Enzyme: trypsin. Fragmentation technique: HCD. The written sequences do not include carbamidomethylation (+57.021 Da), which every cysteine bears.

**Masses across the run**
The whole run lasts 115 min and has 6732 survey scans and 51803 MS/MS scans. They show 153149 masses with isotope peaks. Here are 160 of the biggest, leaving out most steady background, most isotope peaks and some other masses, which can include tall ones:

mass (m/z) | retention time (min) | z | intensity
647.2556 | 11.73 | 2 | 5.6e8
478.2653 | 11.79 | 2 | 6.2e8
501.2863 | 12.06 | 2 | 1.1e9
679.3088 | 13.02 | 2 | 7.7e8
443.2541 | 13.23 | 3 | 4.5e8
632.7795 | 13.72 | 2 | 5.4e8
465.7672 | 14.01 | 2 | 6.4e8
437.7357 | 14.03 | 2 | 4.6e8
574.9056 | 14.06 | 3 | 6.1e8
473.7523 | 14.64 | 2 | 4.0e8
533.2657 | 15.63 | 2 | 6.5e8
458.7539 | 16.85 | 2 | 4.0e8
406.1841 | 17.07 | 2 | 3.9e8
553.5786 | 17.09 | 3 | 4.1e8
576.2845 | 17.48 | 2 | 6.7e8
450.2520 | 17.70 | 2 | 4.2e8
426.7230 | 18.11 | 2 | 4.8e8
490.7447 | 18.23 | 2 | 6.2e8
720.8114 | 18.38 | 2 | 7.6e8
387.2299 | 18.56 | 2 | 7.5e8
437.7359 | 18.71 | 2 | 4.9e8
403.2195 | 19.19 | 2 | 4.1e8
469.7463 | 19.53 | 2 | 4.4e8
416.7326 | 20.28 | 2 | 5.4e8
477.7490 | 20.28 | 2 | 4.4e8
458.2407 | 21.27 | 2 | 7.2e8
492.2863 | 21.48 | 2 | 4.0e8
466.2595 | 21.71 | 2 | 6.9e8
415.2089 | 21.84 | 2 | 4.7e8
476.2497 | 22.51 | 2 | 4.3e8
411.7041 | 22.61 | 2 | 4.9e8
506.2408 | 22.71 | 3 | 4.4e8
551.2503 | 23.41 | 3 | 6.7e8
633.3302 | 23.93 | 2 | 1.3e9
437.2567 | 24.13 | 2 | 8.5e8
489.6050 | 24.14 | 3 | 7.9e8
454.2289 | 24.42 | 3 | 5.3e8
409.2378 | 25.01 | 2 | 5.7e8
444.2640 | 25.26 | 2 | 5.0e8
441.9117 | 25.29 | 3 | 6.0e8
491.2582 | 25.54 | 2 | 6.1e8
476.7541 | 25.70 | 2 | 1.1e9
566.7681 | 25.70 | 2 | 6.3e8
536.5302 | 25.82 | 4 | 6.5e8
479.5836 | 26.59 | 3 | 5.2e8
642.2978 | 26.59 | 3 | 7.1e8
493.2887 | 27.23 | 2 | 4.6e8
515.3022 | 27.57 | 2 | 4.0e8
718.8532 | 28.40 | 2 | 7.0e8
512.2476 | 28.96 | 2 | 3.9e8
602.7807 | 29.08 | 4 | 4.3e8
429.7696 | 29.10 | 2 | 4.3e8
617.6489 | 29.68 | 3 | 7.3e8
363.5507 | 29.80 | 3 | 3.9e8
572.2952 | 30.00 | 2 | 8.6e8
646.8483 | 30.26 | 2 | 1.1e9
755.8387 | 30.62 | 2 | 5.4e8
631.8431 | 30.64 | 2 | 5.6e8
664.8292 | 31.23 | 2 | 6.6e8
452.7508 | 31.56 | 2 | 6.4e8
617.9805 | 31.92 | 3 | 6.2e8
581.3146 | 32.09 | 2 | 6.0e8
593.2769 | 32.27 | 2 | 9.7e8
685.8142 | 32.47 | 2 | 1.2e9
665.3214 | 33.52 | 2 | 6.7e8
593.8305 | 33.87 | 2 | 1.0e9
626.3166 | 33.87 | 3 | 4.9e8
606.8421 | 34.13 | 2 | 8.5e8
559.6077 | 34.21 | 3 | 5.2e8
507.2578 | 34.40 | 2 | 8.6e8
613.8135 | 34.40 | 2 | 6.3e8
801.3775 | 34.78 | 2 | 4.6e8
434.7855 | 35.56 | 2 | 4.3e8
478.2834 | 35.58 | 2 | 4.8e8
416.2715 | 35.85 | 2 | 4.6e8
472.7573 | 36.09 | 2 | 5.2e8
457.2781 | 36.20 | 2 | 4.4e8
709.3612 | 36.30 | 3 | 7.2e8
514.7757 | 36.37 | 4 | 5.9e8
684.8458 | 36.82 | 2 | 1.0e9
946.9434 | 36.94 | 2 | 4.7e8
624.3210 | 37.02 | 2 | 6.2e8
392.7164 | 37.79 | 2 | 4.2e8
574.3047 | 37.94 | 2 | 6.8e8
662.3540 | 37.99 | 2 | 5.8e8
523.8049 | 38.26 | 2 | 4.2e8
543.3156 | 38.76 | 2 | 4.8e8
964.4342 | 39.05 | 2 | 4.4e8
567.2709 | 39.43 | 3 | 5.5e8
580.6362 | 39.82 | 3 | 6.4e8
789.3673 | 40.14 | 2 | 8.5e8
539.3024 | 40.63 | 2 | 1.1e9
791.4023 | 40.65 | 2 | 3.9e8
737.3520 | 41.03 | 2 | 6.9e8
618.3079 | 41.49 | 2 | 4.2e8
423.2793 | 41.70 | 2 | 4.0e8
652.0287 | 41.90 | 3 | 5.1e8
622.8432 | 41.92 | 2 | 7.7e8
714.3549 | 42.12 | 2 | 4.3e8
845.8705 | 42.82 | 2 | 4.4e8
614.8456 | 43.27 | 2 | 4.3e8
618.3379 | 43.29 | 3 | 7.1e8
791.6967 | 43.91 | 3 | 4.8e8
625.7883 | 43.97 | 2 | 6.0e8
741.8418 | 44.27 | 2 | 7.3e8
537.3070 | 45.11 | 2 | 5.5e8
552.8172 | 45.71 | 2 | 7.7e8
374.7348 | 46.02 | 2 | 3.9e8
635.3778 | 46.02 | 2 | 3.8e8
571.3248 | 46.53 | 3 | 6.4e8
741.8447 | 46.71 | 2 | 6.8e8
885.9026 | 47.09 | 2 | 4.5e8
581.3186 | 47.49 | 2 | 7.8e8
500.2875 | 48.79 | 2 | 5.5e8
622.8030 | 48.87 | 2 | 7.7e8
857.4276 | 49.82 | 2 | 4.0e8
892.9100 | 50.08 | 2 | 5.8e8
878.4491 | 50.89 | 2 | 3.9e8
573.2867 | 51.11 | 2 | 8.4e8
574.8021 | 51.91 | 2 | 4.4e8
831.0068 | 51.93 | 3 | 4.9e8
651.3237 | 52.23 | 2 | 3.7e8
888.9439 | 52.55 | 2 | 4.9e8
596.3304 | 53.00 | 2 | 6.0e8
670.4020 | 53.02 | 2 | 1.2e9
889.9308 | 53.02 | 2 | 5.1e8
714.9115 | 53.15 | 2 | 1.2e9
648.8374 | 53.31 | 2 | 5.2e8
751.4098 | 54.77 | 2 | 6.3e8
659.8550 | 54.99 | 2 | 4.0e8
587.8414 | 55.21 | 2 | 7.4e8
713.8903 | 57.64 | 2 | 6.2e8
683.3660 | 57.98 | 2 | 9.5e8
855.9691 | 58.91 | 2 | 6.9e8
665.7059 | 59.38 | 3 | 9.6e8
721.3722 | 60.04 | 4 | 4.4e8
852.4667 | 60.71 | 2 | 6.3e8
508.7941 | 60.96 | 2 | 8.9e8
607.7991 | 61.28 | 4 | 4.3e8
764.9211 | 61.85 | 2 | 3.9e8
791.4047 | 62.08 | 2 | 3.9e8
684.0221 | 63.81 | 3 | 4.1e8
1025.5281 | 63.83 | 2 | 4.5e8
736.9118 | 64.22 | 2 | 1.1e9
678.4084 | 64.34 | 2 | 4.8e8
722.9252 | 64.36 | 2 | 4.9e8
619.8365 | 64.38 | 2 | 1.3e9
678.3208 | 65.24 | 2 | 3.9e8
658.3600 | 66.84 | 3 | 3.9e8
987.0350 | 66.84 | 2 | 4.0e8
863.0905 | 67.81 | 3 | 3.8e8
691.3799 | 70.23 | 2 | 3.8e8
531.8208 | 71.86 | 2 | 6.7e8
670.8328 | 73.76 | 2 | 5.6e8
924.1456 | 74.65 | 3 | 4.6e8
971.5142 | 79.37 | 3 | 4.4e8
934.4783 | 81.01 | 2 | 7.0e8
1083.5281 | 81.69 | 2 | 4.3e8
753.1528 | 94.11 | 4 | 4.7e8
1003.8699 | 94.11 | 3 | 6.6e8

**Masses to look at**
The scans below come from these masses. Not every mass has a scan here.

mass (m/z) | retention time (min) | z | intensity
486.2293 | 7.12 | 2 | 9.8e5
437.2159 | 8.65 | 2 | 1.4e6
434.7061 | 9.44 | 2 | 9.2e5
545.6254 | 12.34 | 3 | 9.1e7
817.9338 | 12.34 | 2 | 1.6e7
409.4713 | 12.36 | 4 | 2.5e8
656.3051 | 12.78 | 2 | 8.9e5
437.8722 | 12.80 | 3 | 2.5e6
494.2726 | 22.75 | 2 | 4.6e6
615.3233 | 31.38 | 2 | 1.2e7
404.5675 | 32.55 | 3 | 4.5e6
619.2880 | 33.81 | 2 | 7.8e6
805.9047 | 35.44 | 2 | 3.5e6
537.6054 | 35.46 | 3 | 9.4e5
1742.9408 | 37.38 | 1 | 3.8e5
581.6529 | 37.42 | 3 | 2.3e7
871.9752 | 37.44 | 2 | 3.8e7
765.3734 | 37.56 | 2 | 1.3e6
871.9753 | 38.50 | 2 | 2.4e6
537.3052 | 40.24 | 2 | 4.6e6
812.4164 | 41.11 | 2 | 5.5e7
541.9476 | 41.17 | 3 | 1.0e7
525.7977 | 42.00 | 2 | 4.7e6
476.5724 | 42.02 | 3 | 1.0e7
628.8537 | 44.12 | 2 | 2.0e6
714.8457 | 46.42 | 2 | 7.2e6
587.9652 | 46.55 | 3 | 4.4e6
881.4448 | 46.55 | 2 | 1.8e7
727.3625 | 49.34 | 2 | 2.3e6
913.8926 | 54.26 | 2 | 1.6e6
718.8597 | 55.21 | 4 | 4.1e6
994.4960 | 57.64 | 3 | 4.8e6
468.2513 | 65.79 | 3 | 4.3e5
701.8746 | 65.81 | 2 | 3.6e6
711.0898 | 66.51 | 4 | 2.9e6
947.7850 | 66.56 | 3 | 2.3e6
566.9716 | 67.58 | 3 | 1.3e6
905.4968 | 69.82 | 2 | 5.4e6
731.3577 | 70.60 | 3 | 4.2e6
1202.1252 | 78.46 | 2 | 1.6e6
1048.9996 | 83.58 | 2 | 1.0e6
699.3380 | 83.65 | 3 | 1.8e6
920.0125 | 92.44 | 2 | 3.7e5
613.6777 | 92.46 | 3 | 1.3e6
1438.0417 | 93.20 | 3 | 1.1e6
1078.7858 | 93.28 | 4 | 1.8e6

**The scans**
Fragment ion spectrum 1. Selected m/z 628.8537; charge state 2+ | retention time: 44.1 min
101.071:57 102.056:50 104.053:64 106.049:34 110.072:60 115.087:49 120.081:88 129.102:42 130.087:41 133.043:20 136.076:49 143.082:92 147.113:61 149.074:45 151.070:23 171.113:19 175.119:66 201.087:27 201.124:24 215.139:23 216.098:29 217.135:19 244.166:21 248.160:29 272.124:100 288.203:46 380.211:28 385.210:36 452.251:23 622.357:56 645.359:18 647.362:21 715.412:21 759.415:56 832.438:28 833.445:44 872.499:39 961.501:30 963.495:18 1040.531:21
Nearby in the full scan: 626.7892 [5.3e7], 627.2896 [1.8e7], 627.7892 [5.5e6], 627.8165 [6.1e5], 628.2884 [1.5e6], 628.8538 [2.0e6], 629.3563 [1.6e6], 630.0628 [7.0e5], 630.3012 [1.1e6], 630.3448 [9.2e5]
Candidate: AAEILHGLGFTK
Reliability: 99%
Identified fragments: 147.113 is y1+, 248.160 is y2+, 452.251 is y4+, 622.357 is y6+, 759.415 is y7+, 380.211 is y7++, 872.499 is y8+, 143.082 is b2+, 272.124 is b3+, 385.210 is b4+, 129.102 is y1-H2O+, 130.087 is y1-NH3+, 115.087 is a2+, 171.113 is GL internal, 201.087 is AE internal, 102.056 is immonium E, 110.072 is immonium H, 120.081 is immonium F

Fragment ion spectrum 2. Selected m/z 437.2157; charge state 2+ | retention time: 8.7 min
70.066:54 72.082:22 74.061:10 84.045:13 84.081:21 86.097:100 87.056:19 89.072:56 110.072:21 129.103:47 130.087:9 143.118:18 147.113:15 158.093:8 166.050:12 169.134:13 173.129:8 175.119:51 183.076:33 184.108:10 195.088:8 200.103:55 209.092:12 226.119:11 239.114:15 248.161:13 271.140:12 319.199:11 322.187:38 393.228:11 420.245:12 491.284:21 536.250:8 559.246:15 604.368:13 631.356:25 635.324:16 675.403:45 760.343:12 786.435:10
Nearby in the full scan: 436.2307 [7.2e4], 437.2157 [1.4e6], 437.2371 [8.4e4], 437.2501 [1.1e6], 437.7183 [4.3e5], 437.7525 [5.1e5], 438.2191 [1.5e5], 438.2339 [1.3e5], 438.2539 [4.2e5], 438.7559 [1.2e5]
Candidate: THVTEMR
Reliability: 50%
Identified fragments: 175.119 is y1+, 536.250 is y4+, 635.324 is y5+, 239.114 is b2+, 158.093 is y1-NH3+, 74.061 is a1+, 72.082 is immonium V, 84.045 is immonium E-H2O, 110.072 is immonium H

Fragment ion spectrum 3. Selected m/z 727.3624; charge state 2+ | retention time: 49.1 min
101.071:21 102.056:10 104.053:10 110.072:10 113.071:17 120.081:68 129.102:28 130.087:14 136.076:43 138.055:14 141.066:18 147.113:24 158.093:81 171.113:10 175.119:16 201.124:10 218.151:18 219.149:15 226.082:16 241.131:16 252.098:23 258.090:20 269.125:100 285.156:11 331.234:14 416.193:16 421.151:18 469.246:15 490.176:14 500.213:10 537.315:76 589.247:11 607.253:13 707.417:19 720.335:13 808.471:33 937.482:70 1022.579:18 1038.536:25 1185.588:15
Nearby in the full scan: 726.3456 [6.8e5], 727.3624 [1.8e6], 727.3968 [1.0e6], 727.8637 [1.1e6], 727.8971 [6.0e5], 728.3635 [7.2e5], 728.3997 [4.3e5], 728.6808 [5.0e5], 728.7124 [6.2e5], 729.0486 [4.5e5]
Candidate: [+26.0157]-NQFTPCYSVLAK
Reliability: 80%
Identified fragments: 147.113 is y1+, 218.151 is y2+, 331.234 is y3+, 937.482 is y8+, 469.246 is y8++, 1038.536 is y9+, 1185.588 is y10+, 141.066 is b1+, 269.125 is b2+, 416.193 is b3+, 129.102 is y1-H2O+, 130.087 is y1-NH3+, 201.124 is y2-NH3+, 252.098 is b2-NH3+, 500.213 is b4-NH3+, 113.071 is a1+, 241.131 is a2+, 258.090 is PC internal, 421.151 is PCY internal, 607.253 is PCYSV internal, 720.335 is PCYSVL internal, 101.071 is immonium Q, 120.081 is immonium F, 136.076 is immonium Y

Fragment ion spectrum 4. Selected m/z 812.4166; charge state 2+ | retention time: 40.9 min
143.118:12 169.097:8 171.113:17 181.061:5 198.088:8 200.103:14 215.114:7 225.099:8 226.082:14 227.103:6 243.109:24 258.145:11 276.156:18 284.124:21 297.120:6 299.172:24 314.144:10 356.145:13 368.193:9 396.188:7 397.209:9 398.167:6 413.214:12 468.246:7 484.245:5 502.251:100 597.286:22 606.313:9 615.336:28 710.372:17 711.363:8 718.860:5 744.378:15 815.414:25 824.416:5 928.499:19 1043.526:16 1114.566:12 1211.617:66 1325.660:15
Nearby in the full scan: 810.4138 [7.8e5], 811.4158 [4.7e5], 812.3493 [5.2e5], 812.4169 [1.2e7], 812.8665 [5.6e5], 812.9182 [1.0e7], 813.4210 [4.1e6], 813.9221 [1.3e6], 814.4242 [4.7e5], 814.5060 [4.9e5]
Candidate: VAQNPADLAELPEEK
Reliability: 99%
Identified fragments: 276.156 is y2+, 502.251 is y4+, 615.336 is y5+, 744.378 is y6+, 815.414 is y7+, 928.499 is y8+, 1043.526 is y9+, 1114.566 is y10+, 1211.617 is y11+, 606.313 is y11++, 1325.660 is y12+, 171.113 is b2+, 299.172 is b3+, 413.214 is b4+, 258.145 is y2-H2O+, 484.245 is y4-H2O+, 396.188 is b4-NH3+, 143.118 is a2+, 169.097 is PA internal, 200.103 is AQ internal, 215.114 is QN-CO internal, 227.103 is PE internal, 243.109 is QN internal, 284.124 is PAD internal, 314.144 is AQN internal, 356.145 is PEE internal, 397.209 is PADL internal, 398.167 is NPAD internal, 468.246 is PADLA internal, 597.286 is PADLAE internal

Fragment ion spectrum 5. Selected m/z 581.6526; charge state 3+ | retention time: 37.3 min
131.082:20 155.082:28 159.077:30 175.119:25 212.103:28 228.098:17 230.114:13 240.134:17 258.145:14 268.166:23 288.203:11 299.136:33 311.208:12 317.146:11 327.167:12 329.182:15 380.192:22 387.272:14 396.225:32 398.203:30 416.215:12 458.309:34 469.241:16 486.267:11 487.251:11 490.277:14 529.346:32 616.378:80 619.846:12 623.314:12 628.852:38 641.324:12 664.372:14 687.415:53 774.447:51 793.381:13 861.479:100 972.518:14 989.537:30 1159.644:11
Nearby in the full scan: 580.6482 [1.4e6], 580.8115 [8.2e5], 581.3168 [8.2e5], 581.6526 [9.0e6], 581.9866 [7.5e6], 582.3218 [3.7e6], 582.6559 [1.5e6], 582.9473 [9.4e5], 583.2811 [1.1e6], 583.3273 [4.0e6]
Candidate: ASASVAPGLQSSASAAVIR
Reliability: 99%
Identified fragments: 175.119 is y1+, 288.203 is y2+, 387.272 is y3+, 458.309 is y4+, 529.346 is y5+, 616.378 is y6+, 687.415 is y7+, 774.447 is y8+, 861.479 is y9+, 989.537 is y10+, 1159.644 is y12+, 628.852 is y13++, 664.372 is y14++, 159.077 is b2+, 230.114 is b3+, 317.146 is b4+, 416.215 is b5+, 487.251 is b6+, 641.324 is b8+, 972.518 is y10-NH3+, 486.267 is y10-H2O++, 619.846 is y13-H2O++, 212.103 is b3-H2O+, 299.136 is b4-H2O+, 398.203 is b5-H2O+, 469.241 is b6-H2O+, 623.314 is b8-H2O+, 131.082 is a2+, 155.082 is PG internal, 240.134 is ASV-H2O internal, 258.145 is ASV internal, 268.166 is VAP internal, 329.182 is LQS internal, 396.225 is PGLQ internal

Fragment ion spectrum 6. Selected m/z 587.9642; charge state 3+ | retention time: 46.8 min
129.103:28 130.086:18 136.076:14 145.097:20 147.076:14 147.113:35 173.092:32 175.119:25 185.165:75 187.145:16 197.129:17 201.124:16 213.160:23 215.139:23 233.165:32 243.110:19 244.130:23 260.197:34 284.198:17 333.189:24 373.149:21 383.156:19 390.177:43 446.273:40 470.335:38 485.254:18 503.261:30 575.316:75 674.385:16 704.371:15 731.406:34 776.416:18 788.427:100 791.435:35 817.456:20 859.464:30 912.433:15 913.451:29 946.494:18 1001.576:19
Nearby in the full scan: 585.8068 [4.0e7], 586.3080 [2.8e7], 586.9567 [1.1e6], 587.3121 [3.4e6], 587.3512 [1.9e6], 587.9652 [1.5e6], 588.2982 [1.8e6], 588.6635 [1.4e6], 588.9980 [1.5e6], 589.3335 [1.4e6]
Candidate: QNFLPSESAGGVELSAR
Reliability: 99%
Identified fragments: 175.119 is y1+, 333.189 is y3+, 446.273 is y4+, 575.316 is y5+, 674.385 is y6+, 731.406 is y7+, 788.427 is y8+, 859.464 is y9+, 946.494 is y10+, 243.110 is b2+, 390.177 is b3+, 503.261 is b4+, 373.149 is b3-NH3+, 485.254 is b4-H2O+, 201.124 is LS internal

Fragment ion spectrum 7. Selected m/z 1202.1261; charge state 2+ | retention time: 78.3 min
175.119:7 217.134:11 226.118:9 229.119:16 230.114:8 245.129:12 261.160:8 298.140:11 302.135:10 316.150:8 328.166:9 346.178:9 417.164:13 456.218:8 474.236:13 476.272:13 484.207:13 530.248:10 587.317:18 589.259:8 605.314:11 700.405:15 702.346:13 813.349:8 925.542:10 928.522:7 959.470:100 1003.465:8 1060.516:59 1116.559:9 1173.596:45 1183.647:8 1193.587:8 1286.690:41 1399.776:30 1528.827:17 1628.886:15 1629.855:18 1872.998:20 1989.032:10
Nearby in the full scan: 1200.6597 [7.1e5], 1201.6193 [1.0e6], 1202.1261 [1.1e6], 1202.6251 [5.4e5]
Candidate: none found

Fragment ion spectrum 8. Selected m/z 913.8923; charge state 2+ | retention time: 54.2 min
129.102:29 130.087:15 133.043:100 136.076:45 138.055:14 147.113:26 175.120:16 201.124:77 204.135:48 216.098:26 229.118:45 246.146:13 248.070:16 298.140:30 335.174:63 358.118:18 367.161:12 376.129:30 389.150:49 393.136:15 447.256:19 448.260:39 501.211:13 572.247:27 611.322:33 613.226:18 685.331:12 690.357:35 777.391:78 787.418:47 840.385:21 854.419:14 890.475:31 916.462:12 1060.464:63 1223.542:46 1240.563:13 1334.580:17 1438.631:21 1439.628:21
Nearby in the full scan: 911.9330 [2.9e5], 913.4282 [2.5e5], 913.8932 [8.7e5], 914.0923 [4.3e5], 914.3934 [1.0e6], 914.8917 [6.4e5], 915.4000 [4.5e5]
Candidate: DLCSQYGYNDYLMGK
Reliability: 99%
Identified fragments: 147.113 is y1+, 204.135 is y2+, 335.174 is y3+, 448.260 is y4+, 611.322 is y5+, 840.385 is y7+, 1060.464 is y9+, 1223.542 is y10+, 1438.631 is y12+, 229.118 is b2+, 389.150 is b3+, 129.102 is y1-H2O+, 130.087 is y1-NH3+, 1334.580 is y11-NH3+, 201.124 is a2+, 216.098 is SQ internal, 248.070 is CS internal, 358.118 is CSQ-H2O internal, 376.129 is CSQ internal, 133.043 is immonium C(cam), 136.076 is immonium Y, 1439.628 is y12+ isotope
Probable second peptide in the scan: AYHEALSVNDITNSCFEPANQMVK [z=3] - 501.211 is b4+, 572.247 is b5+, 685.331 is b6+, 690.357 is y6+, 787.418 is y7+, 916.462 is y8+

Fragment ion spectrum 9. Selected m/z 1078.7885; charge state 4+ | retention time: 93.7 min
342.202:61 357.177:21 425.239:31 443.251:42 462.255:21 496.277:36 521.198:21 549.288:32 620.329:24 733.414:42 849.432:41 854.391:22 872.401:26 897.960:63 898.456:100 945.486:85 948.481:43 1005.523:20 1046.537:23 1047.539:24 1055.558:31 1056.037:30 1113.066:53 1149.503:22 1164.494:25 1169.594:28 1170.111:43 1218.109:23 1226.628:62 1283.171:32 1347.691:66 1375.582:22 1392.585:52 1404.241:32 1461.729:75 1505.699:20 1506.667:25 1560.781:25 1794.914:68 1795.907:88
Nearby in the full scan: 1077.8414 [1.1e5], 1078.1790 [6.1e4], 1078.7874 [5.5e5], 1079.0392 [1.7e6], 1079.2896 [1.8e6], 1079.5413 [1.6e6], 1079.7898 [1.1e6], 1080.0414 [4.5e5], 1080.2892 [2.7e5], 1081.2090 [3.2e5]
Candidate: DLLTADDGANYDQIIEINLDTLTPHVNGPFTPDLASSIDK
Reliability: 99%
Identified fragments: 462.255 is y4+, 549.288 is y5+, 620.329 is y6+, 733.414 is y7+, 945.486 is y9+, 1046.537 is y10+, 1347.691 is y13+, 1461.729 is y14+, 1560.781 is y15+, 849.432 is y16++, 1794.914 is y17+, 897.960 is y17++, 948.481 is y18++, 1055.558 is y20++, 1113.066 is y21++, 1169.594 is y22++, 1226.628 is y23++, 1283.171 is y24++, 1404.241 is y26++, 342.202 is b3+, 443.251 is b4+, 872.401 is b9+, 1149.503 is b11+, 1392.585 is b13+, 1505.699 is b14+, 1218.109 is y23-NH3++, 425.239 is b4-H2O+, 496.277 is b5-H2O+, 854.391 is b9-H2O+, 1375.582 is b13-NH3+, 357.177 is DQI internal, 521.198 is NYDQ internal, 898.456 is y17++ isotope, 1047.539 is y10+ isotope, 1795.907 is y17+ isotope

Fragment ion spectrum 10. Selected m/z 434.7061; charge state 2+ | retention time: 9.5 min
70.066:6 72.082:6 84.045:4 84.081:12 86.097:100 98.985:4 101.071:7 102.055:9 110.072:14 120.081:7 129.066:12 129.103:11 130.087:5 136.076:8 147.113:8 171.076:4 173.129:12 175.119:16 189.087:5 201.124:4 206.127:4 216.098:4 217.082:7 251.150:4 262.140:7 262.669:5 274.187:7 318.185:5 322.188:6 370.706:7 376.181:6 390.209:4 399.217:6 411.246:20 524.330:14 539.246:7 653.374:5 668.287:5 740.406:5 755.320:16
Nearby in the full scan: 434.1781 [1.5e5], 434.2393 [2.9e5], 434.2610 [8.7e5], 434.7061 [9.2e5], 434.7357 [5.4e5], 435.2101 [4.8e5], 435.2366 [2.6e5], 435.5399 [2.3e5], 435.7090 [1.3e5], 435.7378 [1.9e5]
Candidate: LSEYNDK
Reliability: 99%
Identified fragments: 147.113 is y1+, 262.140 is y2+, 376.181 is y3+, 539.246 is y4+, 668.287 is y5+, 755.320 is y6+, 201.124 is b2+, 129.103 is y1-H2O+, 130.087 is y1-NH3+, 173.129 is a2+, 189.087 is SE-CO internal, 217.082 is SE internal, 84.045 is immonium E-H2O, 84.081 is immonium K-NH3, 86.097 is immonium L/I, 102.055 is immonium E, 136.076 is immonium Y
Probable second peptide in the scan: AGSEIHVR [z=2] - 129.066 is b2+, 175.119 is y1+, 216.098 is b3+, 274.187 is y2+, 411.246 is y3+, 524.330 is y4+, 653.374 is y5+, 740.406 is y6+

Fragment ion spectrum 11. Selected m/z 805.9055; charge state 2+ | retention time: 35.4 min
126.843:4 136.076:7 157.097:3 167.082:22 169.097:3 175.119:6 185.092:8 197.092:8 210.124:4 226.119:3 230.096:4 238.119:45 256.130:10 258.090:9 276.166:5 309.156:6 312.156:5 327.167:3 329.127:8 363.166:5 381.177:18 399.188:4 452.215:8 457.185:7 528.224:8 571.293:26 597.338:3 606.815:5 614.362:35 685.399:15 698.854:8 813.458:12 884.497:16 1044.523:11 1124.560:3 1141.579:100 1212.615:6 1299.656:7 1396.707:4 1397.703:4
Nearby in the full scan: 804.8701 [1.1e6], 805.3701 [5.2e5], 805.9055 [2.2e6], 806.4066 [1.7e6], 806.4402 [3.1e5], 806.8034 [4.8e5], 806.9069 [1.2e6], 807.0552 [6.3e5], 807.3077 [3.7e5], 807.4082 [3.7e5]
Candidate: [+42.0106]-TAPSAPCAQAPQLTR
Reliability: 99%
Identified fragments: 175.119 is y1+, 276.166 is y2+, 614.362 is y5+, 685.399 is y6+, 813.458 is y7+, 884.497 is y8+, 1044.523 is y9+, 1141.579 is y10+, 571.293 is y10++, 1212.615 is y11+, 606.815 is y11++, 1299.656 is y12+, 1396.707 is y13+, 698.854 is y13++, 312.156 is b3+, 399.188 is b4+, 597.338 is y5-NH3+, 1124.560 is y10-NH3+, 197.092 is b2-H2O+, 381.177 is b4-H2O+, 452.215 is b5-H2O+, 157.097 is PS-CO internal, 167.082 is PS-H2O internal, 169.097 is AP internal, 185.092 is PS internal, 226.119 is PQ internal, 230.096 is PC-CO internal, 238.119 is APS-H2O internal, 256.130 is APS internal, 258.090 is PC internal, 327.167 is APSA internal, 329.127 is APC internal, 457.185 is PCAQ internal, 528.224 is PCAQA internal, 1397.703 is y13+ isotope

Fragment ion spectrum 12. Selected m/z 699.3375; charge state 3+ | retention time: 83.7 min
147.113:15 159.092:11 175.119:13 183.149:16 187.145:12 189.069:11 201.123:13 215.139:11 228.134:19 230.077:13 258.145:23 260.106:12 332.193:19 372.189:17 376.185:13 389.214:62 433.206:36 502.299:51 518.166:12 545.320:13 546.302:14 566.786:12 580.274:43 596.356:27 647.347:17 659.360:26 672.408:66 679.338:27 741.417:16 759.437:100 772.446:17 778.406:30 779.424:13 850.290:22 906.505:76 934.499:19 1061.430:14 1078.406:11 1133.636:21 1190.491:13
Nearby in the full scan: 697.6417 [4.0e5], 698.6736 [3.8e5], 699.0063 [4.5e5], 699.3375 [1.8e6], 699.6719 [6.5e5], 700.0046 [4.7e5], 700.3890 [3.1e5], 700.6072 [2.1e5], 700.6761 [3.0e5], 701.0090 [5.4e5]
Candidate: DNQCMSGGLGGLFSGLLGGQK
Reliability: 99%
Identified fragments: 147.113 is y1+, 332.193 is y3+, 389.214 is y4+, 502.299 is y5+, 672.408 is y7+, 759.437 is y8+, 906.505 is y9+, 1133.636 is y12+, 230.077 is b2+, 518.166 is b4+, 850.290 is b8+, 1190.491 is b12+, 258.145 is y2-NH3+, 372.189 is y4-NH3+, 228.134 is GGL internal
Probable second peptide in the scan: GMAMNLDVDNVGVVVFGNDK [z=3] - 189.069 is b2+, 260.106 is b3+, 376.185 is y3+, 433.206 is y4+, 580.274 is y5+, 679.338 is y6+, 778.406 is y7+, 934.499 is y9+

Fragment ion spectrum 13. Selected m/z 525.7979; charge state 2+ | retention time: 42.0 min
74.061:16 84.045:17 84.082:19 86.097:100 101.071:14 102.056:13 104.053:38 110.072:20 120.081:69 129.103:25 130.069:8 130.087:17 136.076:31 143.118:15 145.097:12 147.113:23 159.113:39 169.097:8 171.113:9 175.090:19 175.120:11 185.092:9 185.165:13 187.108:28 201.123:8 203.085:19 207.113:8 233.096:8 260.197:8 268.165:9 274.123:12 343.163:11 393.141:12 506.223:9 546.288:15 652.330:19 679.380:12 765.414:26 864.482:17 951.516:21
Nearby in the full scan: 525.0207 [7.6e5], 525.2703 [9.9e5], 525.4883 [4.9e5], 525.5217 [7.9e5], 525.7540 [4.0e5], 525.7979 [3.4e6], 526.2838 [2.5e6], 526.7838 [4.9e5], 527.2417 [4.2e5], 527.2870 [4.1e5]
Candidate: VSVLNDYIK
Reliability: 99%
Identified fragments: 147.113 is y1+, 260.197 is y2+, 652.330 is y5+, 765.414 is y6+, 864.482 is y7+, 951.516 is y8+, 187.108 is b2+, 129.103 is y1-H2O+, 130.087 is y1-NH3+, 169.097 is b2-H2O+, 268.165 is b3-H2O+, 159.113 is a2+, 343.163 is LND internal, 393.141 is NDY internal, 506.223 is LNDY internal, 84.082 is immonium K-NH3, 86.097 is immonium L/I, 136.076 is immonium Y

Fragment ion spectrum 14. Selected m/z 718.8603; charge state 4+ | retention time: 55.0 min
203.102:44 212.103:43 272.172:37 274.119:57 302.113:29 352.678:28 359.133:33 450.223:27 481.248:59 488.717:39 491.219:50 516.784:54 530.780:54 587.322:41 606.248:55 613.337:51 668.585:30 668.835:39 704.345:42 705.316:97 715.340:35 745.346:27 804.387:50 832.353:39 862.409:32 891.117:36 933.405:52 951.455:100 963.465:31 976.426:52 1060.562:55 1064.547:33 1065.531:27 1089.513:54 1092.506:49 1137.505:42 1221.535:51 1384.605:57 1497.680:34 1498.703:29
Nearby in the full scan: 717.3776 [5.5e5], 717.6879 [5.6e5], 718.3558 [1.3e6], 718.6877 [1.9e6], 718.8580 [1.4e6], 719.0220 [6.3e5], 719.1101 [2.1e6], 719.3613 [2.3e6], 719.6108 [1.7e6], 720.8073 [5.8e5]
Candidate: TTPNLNQHISGVILYEETFHQSTDK
Reliability: 90%
Identified fragments: 450.223 is y4+, 715.340 is y6+, 862.409 is y7+, 963.465 is y8+, 1092.506 is y9+, 1221.535 is y10+, 1384.605 is y11+, 1497.680 is y12+, 203.102 is b2+, 1089.513 is b10-NH3+

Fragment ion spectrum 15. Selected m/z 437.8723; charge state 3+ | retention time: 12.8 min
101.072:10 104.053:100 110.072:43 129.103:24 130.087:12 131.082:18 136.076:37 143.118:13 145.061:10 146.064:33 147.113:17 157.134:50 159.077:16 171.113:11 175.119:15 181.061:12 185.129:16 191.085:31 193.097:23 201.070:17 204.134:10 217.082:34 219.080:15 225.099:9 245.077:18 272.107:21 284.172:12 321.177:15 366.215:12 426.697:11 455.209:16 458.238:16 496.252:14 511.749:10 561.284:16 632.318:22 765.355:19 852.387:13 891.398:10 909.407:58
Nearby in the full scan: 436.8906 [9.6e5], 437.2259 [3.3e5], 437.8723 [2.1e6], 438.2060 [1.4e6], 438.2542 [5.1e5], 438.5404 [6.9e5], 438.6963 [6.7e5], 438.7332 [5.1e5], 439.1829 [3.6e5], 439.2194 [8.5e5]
Candidate: MSAIGSGSYHSSK
Reliability: 99%
Identified fragments: 147.113 is y1+, 321.177 is y3+, 458.238 is y4+, 765.355 is y7+, 852.387 is y8+, 426.697 is y8++, 909.407 is y9+, 455.209 is y9++, 511.749 is y10++, 219.080 is b2+, 129.103 is y1-H2O+, 130.087 is y1-NH3+, 891.398 is y9-H2O+, 201.070 is b2-H2O+, 272.107 is b3-H2O+, 191.085 is a2+, 131.082 is SA-CO internal, 143.118 is IG-CO internal, 145.061 is GS internal, 157.134 is AI-CO internal, 159.077 is SA internal, 171.113 is IG internal, 185.129 is AI internal, 225.099 is HS internal, 104.053 is immonium M, 110.072 is immonium H, 136.076 is immonium Y

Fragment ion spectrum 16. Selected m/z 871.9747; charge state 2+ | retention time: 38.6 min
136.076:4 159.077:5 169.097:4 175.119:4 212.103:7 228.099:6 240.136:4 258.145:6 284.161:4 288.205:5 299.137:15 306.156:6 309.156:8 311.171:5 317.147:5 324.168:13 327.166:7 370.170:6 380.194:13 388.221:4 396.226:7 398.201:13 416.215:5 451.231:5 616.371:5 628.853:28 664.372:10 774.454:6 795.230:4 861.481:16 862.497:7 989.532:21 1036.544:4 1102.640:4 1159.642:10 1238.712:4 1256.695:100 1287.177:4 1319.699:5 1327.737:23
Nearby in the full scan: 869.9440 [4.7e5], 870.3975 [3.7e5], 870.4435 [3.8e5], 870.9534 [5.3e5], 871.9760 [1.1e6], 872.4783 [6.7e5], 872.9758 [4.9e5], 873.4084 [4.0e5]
Same neutral mass as scan 5, in a different charge state. Shared peaks include that scan's y2+, y6+, y8+, y9+, y10+, y12+, y13++ and y14++.
Candidate: ASASVAPGLQSSASAAVIR
Reliability: 99%
Identified fragments: 175.119 is y1+, 288.205 is y2+, 616.371 is y6+, 774.454 is y8+, 861.481 is y9+, 989.532 is y10+, 1102.640 is y11+, 1159.642 is y12+, 1256.695 is y13+, 628.853 is y13++, 1327.737 is y14+, 664.372 is y14++, 159.077 is b2+, 317.147 is b4+, 416.215 is b5+, 212.103 is b3-H2O+, 299.137 is b4-H2O+, 398.201 is b5-H2O+, 388.221 is a5+, 169.097 is AP internal, 240.136 is ASV-H2O internal, 258.145 is ASV internal, 396.226 is PGLQ internal

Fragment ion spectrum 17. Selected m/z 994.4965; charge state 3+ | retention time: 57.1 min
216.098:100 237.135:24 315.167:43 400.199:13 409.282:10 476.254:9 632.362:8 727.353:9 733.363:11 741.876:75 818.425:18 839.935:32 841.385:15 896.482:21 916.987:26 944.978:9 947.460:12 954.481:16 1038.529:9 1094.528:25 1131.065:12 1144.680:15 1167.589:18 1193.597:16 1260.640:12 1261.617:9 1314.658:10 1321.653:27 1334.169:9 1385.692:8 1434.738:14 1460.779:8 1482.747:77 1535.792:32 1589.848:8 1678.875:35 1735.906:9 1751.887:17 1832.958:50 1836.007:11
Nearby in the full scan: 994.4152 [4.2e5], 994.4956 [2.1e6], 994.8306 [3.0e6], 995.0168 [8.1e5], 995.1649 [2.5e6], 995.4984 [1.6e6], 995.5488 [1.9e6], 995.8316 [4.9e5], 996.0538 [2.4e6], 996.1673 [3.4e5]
Candidate: SQVFSTAADNQPTVTIQVFEGERPMTK
Reliability: 99%
Identified fragments: 476.254 is y4+, 632.362 is y5+, 818.425 is y7+, 947.460 is y8+, 1094.528 is y9+, 1193.597 is y10+, 1321.653 is y11+, 1434.738 is y12+, 1535.792 is y13+, 1735.906 is y15+, 1832.958 is y16+, 916.987 is y16++, 1131.065 is y20++, 1260.640 is y23++, 1334.169 is y24++, 216.098 is b2+, 315.167 is b3+

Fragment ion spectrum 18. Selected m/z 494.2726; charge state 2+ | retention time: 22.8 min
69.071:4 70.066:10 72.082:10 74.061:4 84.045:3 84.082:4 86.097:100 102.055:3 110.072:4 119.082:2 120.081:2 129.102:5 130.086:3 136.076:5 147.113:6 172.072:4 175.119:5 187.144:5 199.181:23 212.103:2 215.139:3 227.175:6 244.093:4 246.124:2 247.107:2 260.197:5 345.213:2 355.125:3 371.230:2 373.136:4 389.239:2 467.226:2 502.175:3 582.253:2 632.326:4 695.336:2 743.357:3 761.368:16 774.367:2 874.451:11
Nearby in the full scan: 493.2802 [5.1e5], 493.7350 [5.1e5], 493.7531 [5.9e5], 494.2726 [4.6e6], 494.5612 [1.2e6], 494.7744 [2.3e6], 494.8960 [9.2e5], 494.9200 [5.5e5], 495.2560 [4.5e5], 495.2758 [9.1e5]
Candidate: ILENEELK
Reliability: 99%
Identified fragments: 147.113 is y1+, 260.197 is y2+, 389.239 is y3+, 632.326 is y5+, 761.368 is y6+, 874.451 is y7+, 227.175 is b2+, 129.102 is y1-H2O+, 130.086 is y1-NH3+, 371.230 is y3-H2O+, 743.357 is y6-H2O+, 199.181 is a2+, 244.093 is EN internal, 355.125 is ENE-H2O internal, 373.136 is ENE internal, 502.175 is ENEE internal, 84.045 is immonium E-H2O, 84.082 is immonium K-NH3, 86.097 is immonium L/I, 102.055 is immonium E

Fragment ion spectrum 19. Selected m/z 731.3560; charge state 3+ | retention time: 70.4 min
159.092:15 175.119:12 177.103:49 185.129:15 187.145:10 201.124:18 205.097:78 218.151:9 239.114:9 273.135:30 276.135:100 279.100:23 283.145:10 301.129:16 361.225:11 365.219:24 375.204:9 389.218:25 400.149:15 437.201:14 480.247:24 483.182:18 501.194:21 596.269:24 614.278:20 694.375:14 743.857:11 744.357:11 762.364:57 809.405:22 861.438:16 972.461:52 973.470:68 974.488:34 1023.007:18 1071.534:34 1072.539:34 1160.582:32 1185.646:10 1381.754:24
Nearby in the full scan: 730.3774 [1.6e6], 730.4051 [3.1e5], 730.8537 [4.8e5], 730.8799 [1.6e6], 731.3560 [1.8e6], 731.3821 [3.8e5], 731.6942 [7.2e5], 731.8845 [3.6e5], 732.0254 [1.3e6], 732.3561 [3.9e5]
Candidate: MMHTIPEEPVLAHIVSQME
Reliability: 90%
Identified fragments: 279.100 is y2+, 400.149 is b3+, 501.194 is b4+, 614.278 is b5+, 743.857 is b13++, 1023.007 is b18++, 483.182 is b4-H2O+, 596.269 is b5-H2O+, 744.357 is b13++ isotope

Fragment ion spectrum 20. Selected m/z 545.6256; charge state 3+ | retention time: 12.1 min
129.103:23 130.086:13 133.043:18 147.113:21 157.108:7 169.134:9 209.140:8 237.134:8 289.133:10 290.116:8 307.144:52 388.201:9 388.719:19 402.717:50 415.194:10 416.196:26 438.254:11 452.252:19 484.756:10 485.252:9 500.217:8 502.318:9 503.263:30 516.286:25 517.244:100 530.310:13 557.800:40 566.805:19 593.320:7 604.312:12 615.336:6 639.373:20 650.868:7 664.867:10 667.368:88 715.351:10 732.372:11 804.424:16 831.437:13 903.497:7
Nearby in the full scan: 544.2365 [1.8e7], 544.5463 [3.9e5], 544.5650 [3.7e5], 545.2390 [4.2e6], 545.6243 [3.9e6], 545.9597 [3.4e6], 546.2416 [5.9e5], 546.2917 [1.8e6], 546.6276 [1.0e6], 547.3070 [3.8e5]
Candidate: RPYIHHVQTPVCK
Reliability: 99%
Identified fragments: 147.113 is y1+, 307.144 is y2+, 503.263 is y4+, 604.312 is y5+, 732.372 is y6+, 831.437 is y7+, 484.756 is y8++, 530.310 is b4+, 667.368 is b5+, 804.424 is b6+, 402.717 is b6++, 903.497 is b7+, 452.252 is b7++, 516.286 is b8++, 566.805 is b9++, 615.336 is b10++, 664.867 is b11++, 129.103 is y1-H2O+, 130.086 is y1-NH3+, 289.133 is y2-H2O+, 290.116 is y2-NH3+, 388.201 is y3-H2O+, 485.252 is y4-H2O+, 715.351 is y6-NH3+, 237.134 is b2-NH3+, 557.800 is b9-H2O++, 639.373 is a5+, 133.043 is immonium C(cam)

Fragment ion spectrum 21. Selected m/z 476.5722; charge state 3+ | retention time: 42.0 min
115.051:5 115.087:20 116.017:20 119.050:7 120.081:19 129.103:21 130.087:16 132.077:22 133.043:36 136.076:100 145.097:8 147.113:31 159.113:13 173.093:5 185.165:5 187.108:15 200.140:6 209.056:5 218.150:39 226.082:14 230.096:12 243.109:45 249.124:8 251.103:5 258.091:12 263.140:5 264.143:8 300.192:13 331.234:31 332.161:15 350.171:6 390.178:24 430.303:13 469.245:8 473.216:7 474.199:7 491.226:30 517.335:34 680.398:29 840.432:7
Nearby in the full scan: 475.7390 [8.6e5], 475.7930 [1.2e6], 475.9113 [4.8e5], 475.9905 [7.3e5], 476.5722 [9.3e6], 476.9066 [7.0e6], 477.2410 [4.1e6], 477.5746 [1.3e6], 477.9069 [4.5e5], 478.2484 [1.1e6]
Candidate: NQFTPCYSVLAK
Reliability: 99%
Identified fragments: 147.113 is y1+, 218.150 is y2+, 331.234 is y3+, 430.303 is y4+, 517.335 is y5+, 680.398 is y6+, 840.432 is y7+, 469.245 is y8++, 243.109 is b2+, 390.178 is b3+, 491.226 is b4+, 129.103 is y1-H2O+, 130.087 is y1-NH3+, 200.140 is y2-H2O+, 226.082 is b2-NH3+, 473.216 is b4-H2O+, 474.199 is b4-NH3+, 159.113 is SV-CO internal, 187.108 is SV internal, 230.096 is PC-CO internal, 249.124 is FT internal, 251.103 is YS internal, 258.091 is PC internal, 300.192 is SVL internal, 332.161 is YSV-H2O internal, 350.171 is YSV internal, 120.081 is immonium F, 133.043 is immonium C(cam), 136.076 is immonium Y

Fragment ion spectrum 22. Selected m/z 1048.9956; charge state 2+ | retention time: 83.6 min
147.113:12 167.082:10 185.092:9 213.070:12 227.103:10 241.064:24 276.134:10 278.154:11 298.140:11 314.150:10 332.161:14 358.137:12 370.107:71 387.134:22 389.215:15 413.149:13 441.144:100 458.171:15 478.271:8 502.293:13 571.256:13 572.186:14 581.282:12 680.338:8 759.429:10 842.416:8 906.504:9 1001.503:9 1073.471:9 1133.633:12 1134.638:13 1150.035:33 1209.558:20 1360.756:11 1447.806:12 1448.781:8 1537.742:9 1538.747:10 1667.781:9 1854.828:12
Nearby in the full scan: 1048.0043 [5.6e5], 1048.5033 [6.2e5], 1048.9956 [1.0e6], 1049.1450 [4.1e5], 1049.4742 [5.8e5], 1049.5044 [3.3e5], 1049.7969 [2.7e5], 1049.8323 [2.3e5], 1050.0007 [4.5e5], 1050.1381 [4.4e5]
Candidate: DNQCMSGGLGGLFSGLLGGQK at M+1
Reliability: 80%
Alternatives: DN[+0.9840]QCMSGGLGGLFSGLLGGQK, probability 5%
Identified fragments (top candidate): 147.113 is y1+, 389.215 is y4+, 502.293 is y5+, 759.429 is y8+, 906.504 is y9+, 1133.633 is y12+, 1360.756 is y15+, 1447.806 is y16+, 358.137 is b3+, 1134.638 is y12+ isotope

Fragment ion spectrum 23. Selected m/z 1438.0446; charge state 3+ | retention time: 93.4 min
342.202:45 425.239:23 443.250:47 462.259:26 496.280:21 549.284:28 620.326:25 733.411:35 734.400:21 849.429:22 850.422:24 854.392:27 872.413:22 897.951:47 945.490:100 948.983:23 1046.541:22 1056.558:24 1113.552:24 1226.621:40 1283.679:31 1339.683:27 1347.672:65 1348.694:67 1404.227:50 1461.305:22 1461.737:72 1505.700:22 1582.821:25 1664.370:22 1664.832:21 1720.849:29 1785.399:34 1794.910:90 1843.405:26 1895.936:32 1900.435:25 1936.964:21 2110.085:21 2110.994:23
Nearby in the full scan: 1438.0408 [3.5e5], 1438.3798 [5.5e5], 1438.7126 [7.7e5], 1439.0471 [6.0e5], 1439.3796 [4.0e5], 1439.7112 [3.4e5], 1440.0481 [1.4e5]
The same neutral mass as scan 9, in a different charge state and at about the same time. Recurring here: that scan's y10+, y13+, y14+, y16++, y17+, y17++, y23++ and y26++.
Candidate: DLLTADDGANYDQIIEINLDTLTPHVNGPFTPDLASSIDK
Reliability: 90%
Identified fragments: 462.259 is y4+, 549.284 is y5+, 620.326 is y6+, 733.411 is y7+, 945.490 is y9+, 1046.541 is y10+, 1347.672 is y13+, 1461.737 is y14+, 849.429 is y16++, 1794.910 is y17+, 897.951 is y17++, 1895.936 is y18+, 2110.085 is y20+, 1226.621 is y23++, 1404.227 is y26++, 1720.849 is y31++, 342.202 is b3+, 443.250 is b4+, 872.413 is b9+, 1505.700 is b14+, 425.239 is b4-H2O+, 496.280 is b5-H2O+, 854.392 is b9-H2O+

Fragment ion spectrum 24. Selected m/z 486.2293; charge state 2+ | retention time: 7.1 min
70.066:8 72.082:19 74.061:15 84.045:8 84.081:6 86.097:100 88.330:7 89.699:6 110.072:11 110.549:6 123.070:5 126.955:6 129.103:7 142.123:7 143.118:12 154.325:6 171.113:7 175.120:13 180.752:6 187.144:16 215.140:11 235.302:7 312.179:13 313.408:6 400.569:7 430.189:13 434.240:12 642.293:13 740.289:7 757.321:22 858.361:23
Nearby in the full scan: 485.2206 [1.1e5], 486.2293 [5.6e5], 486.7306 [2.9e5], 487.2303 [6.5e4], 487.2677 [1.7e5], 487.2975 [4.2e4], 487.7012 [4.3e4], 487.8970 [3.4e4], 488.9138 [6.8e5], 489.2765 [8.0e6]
Candidate: ITDNSEHR
Reliability: 99%
Identified fragments: 175.120 is y1+, 312.179 is y2+, 642.293 is y5+, 757.321 is y6+, 858.361 is y7+, 215.140 is b2+, 740.289 is y6-NH3+, 187.144 is a2+, 74.061 is immonium T, 84.045 is immonium E-H2O, 86.097 is immonium L/I, 110.072 is immonium H

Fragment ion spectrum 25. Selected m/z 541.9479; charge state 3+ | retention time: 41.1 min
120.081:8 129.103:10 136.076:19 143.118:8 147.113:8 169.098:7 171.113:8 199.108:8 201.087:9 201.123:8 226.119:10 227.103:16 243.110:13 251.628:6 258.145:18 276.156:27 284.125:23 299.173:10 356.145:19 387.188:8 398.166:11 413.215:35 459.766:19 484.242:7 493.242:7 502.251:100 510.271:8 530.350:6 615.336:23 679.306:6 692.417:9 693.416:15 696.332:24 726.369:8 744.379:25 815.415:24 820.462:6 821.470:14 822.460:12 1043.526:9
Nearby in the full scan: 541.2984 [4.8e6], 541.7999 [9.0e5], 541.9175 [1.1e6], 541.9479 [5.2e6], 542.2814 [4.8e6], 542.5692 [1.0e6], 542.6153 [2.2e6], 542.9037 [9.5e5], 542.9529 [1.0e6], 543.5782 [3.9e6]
The same neutral mass as scan 4, in a different charge state and at about the same time. The peaks in common include that scan's b3+, b4+, y2+, y4+, y5+, y6+, y7+ and y9+.
Candidate: VAQNPADLAELPEEK
Reliability: 99%
Identified fragments: 147.113 is y1+, 276.156 is y2+, 502.251 is y4+, 251.628 is y4++, 615.336 is y5+, 744.379 is y6+, 815.415 is y7+, 1043.526 is y9+, 171.113 is b2+, 299.173 is b3+, 413.215 is b4+, 510.271 is b5+, 696.332 is b7+, 129.103 is y1-H2O+, 258.145 is y2-H2O+, 387.188 is y3-H2O+, 484.242 is y4-H2O+, 726.369 is y6-H2O+, 493.242 is b5-NH3+, 679.306 is b7-NH3+, 143.118 is a2+, 169.098 is PA internal, 199.108 is PE-CO internal, 201.087 is AE internal, 227.103 is PE internal, 243.110 is QN internal, 284.125 is PAD internal, 356.145 is PEE internal, 398.166 is NPAD internal

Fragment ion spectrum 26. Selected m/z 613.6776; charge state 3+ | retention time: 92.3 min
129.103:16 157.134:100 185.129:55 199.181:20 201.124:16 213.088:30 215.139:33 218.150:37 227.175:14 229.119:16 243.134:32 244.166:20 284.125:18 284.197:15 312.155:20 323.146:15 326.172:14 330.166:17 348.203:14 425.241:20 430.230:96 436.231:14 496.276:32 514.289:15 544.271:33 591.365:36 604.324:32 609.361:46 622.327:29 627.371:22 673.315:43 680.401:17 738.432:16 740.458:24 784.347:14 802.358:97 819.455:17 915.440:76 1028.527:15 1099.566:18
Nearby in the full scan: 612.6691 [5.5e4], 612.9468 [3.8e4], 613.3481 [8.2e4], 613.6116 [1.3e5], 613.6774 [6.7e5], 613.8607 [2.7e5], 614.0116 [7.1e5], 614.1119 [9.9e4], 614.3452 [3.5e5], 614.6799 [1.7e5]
Candidate: AIVETIIAIIEENPDAK
Reliability: 99%
Identified fragments: 218.150 is y2+, 430.230 is y4+, 544.271 is y5+, 673.315 is y6+, 802.358 is y7+, 915.440 is y8+, 1028.527 is y9+, 1099.566 is y10+, 185.129 is b2+, 284.197 is b3+, 514.289 is b5+, 627.371 is b6+, 740.458 is b7+, 129.103 is y1-H2O+, 201.124 is y2-NH3+, 784.347 is y7-H2O+, 496.276 is b5-H2O+, 609.361 is b6-H2O+, 157.134 is a2+, 199.181 is II-CO internal, 213.088 is PD internal, 215.139 is TI internal, 227.175 is II internal, 229.119 is VE internal, 243.134 is IE internal, 284.125 is PDA internal, 312.155 is VET-H2O internal, 330.166 is VET internal
Probable second peptide in the scan: NAHISVPVLELLGLSGLFPIHPK [z=4] - 244.166 is y2+, 323.146 is b3+, 436.231 is b4+, 591.365 is y5+, 622.327 is b6+, 738.432 is y6+

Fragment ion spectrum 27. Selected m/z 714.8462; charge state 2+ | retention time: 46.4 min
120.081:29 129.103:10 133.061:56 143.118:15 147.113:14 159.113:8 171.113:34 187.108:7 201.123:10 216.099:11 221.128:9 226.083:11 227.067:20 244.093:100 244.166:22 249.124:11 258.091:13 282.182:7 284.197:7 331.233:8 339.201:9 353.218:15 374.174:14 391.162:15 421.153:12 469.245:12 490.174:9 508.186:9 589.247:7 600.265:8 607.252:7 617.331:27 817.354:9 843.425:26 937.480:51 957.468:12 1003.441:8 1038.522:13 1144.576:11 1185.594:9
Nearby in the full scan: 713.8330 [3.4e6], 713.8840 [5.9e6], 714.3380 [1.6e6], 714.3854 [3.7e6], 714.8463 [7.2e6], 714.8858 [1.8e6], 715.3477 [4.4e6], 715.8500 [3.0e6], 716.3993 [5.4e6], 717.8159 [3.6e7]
Compared with scan 21, the neutral mass is about 0.98 Da heavier. The peaks in common include that scan's y1+, y3+ and y8++. Moved by the same mass: that scan's b2+ to 244.093, b3+ to 391.162.
Candidate: N[+0.9840]QFTPCYSVLAK
Reliability: 70%
Alternatives: NQ[+0.9840]FTPCYSVLAK, probability 15%
Identified fragments (top candidate): 147.113 is y1+, 331.233 is y3+, 937.480 is y8+, 469.245 is y8++, 1038.522 is y9+, 1185.594 is y10+, 244.093 is b2+, 391.162 is b3+, 129.103 is y1-H2O+, 201.123 is y2-NH3+, 226.083 is b2-H2O+, 227.067 is b2-NH3+, 216.099 is a2+, 159.113 is SV-CO internal, 187.108 is SV internal, 221.128 is FT-CO internal, 249.124 is FT internal, 258.091 is PC internal, 284.197 is VLA internal, 421.153 is PCY internal, 508.186 is PCYS internal, 607.252 is PCYSV internal, 120.081 is immonium F

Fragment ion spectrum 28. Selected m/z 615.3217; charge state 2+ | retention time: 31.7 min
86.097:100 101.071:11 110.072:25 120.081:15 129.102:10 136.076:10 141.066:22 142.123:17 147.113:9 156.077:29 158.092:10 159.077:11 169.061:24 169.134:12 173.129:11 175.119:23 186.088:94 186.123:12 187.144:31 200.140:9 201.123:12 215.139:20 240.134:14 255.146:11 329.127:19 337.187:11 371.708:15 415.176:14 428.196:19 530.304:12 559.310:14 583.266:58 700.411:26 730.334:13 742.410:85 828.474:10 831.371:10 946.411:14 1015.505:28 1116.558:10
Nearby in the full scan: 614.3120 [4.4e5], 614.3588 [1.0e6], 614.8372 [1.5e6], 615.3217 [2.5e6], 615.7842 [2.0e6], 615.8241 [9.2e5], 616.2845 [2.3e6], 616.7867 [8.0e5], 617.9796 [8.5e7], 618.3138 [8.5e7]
Candidate: LTGTDPEEVIR
Reliability: 90%
Identified fragments: 175.119 is y1+, 742.410 is y6+, 371.708 is y6++, 1015.505 is y9+, 1116.558 is y10+, 215.139 is b2+, 158.092 is y1-NH3+, 187.144 is a2+, 86.097 is immonium L/I

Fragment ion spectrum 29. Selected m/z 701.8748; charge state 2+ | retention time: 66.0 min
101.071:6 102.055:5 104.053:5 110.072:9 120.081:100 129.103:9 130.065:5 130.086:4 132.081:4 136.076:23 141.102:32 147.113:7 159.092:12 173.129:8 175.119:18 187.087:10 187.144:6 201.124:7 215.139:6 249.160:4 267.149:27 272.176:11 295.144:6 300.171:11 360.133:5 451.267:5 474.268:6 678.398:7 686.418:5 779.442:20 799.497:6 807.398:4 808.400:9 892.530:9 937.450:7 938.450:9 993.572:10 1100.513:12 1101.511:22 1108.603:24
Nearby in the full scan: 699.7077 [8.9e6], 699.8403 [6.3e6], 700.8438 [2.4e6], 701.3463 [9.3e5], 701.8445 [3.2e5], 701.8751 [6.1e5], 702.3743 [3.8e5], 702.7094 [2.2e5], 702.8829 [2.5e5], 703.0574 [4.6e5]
Candidate: FFDTLTNIYIR
Reliability: 99%
Identified fragments: 175.119 is y1+, 451.267 is y3+, 678.398 is y5+, 779.442 is y6+, 892.530 is y7+, 993.572 is y8+, 1108.603 is y9+, 295.144 is b2+, 267.149 is a2+, 187.144 is TL-CO internal, 215.139 is TL internal, 120.081 is immonium F, 136.076 is immonium Y

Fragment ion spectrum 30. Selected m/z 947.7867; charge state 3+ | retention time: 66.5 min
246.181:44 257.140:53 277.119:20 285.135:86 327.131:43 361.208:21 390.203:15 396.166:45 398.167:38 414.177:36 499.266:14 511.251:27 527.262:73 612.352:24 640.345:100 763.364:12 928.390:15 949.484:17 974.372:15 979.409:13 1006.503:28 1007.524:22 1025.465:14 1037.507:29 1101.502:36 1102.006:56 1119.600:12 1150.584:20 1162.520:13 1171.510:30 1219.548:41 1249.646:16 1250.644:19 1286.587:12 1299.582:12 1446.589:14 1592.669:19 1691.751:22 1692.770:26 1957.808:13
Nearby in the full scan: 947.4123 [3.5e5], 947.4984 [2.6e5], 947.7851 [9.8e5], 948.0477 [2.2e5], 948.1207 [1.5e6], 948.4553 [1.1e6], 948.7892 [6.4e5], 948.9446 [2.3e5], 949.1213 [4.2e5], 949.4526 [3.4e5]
Candidate: HFELLPNDAIVCNVGHFDCEIDVK
Reliability: 99%
Identified fragments: 246.181 is y2+, 361.208 is y3+, 763.364 is y6+, 1025.465 is y8+, 1162.520 is y9+, 1219.548 is y10+, 1592.669 is y13+, 1691.751 is y14+, 1101.502 is y19++, 285.135 is b2+, 414.177 is b3+, 527.262 is b4+, 640.345 is b5+, 1037.507 is b9+, 1150.584 is b10+, 1249.646 is b11+, 396.166 is b3-H2O+, 257.140 is a2+, 499.266 is a4+, 612.352 is a5+, 277.119 is FE internal, 327.131 is PND internal, 390.203 is FEL internal, 398.167 is PNDA internal, 511.251 is PNDAI internal, 1102.006 is y19++ isotope, 1250.644 is b11+ isotope

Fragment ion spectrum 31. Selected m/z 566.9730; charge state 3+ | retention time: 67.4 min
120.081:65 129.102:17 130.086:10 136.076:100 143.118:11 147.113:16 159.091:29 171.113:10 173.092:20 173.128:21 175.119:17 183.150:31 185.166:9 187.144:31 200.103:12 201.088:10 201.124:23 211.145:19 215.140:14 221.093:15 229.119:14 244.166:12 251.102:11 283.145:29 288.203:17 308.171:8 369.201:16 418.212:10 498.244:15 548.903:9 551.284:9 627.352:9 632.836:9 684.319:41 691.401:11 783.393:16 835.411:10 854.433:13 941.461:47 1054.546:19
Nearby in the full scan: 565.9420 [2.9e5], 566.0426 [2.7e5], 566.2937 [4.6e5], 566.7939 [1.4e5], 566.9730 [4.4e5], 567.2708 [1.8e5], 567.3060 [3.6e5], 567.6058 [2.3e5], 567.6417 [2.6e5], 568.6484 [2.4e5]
Candidate: YGITPLLSAVWEGHR
Reliability: 99%
Identified fragments: 175.119 is y1+, 369.201 is y3+, 498.244 is y4+, 684.319 is y5+, 783.393 is y6+, 854.433 is y7+, 941.461 is y8+, 1054.546 is y9+, 221.093 is b2+, 627.352 is b6-H2O+, 143.118 is GI-CO internal, 171.113 is GI internal, 173.128 is LS-CO internal, 183.150 is PL-CO internal, 187.144 is IT-CO internal, 201.124 is LS internal, 211.145 is PL internal, 215.140 is IT internal, 136.076 is immonium Y, 159.091 is immonium W

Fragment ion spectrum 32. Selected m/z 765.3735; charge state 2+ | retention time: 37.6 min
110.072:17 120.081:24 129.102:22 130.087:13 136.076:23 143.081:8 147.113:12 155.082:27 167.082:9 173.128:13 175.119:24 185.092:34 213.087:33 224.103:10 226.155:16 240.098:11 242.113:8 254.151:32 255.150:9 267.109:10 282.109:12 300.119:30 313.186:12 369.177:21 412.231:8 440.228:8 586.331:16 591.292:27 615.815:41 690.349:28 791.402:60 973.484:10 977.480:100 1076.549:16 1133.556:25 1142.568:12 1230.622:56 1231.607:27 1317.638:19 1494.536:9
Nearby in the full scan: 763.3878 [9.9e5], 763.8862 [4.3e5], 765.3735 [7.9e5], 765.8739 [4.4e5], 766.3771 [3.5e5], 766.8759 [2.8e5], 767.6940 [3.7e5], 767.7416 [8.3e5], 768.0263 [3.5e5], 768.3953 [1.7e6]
Candidate: DPSPGVWTVNTNSR
Reliability: 99%
Identified fragments: 175.119 is y1+, 690.349 is y6+, 791.402 is y7+, 977.480 is y8+, 1076.549 is y9+, 1230.622 is y11+, 615.815 is y11++, 213.087 is b2+, 300.119 is b3+, 282.109 is b3-H2O+, 185.092 is a2+, 155.082 is PG internal, 224.103 is SPG-H2O internal, 242.113 is SPG internal, 254.151 is PGV internal, 440.228 is PGVW internal

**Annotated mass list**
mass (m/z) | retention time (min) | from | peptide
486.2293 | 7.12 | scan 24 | ITDNSEHR
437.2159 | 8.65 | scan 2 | THVTEMR (uncertain)
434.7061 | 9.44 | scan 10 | LSEYNDK
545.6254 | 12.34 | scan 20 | RPYIHHVQTPVCK
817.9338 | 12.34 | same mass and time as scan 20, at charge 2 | RPYIHHVQTPVCK
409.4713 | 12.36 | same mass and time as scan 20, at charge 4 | RPYIHHVQTPVCK
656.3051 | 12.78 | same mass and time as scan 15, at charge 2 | MSAIGSGSYHSSK
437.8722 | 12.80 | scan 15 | MSAIGSGSYHSSK
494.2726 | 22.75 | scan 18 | ILENEELK
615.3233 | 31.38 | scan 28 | LTGTDPEEVIR
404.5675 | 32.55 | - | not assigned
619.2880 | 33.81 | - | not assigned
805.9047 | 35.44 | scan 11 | [+42.0106]-TAPSAPCAQAPQLTR
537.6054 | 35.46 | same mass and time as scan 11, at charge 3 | [+42.0106]-TAPSAPCAQAPQLTR
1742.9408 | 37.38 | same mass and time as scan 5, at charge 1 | ASASVAPGLQSSASAAVIR
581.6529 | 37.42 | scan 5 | ASASVAPGLQSSASAAVIR
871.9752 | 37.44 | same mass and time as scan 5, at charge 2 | ASASVAPGLQSSASAAVIR
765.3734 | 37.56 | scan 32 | DPSPGVWTVNTNSR
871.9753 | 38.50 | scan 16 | ASASVAPGLQSSASAAVIR
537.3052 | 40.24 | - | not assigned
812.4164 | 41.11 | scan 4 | VAQNPADLAELPEEK
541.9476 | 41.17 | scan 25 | VAQNPADLAELPEEK
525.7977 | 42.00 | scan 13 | VSVLNDYIK
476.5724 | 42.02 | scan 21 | NQFTPCYSVLAK
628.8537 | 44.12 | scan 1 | AAEILHGLGFTK
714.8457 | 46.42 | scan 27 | N[+0.9840]QFTPCYSVLAK (site uncertain)
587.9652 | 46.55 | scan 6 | QNFLPSESAGGVELSAR
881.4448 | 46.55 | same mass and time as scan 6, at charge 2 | QNFLPSESAGGVELSAR
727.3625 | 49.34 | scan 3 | [+26.0157]-NQFTPCYSVLAK (uncertain)
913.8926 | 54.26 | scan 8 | DLCSQYGYNDYLMGK
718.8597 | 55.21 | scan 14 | TTPNLNQHISGVILYEETFHQSTDK
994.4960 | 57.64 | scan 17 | SQVFSTAADNQPTVTIQVFEGERPMTK
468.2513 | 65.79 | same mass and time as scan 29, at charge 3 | FFDTLTNIYIR
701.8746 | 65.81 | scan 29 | FFDTLTNIYIR
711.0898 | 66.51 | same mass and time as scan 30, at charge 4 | HFELLPNDAIVCNVGHFDCEIDVK
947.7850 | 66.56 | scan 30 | HFELLPNDAIVCNVGHFDCEIDVK
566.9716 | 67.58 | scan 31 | YGITPLLSAVWEGHR
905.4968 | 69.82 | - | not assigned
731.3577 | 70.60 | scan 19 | MMHTIPEEPVLAHIVSQME
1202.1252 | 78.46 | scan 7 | not assigned
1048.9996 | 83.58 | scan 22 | DNQCMSGGLGGLFSGLLGGQK at M+1 (uncertain)
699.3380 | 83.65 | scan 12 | DNQCMSGGLGGLFSGLLGGQK
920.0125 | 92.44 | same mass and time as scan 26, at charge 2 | AIVETIIAIIEENPDAK
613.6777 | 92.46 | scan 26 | AIVETIIAIIEENPDAK
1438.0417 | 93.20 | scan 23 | DLLTADDGANYDQIIEINLDTLTPHVNGPFTPDLASSIDK
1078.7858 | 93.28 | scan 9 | DLLTADDGANYDQIIEINLDTLTPHVNGPFTPDLASSIDK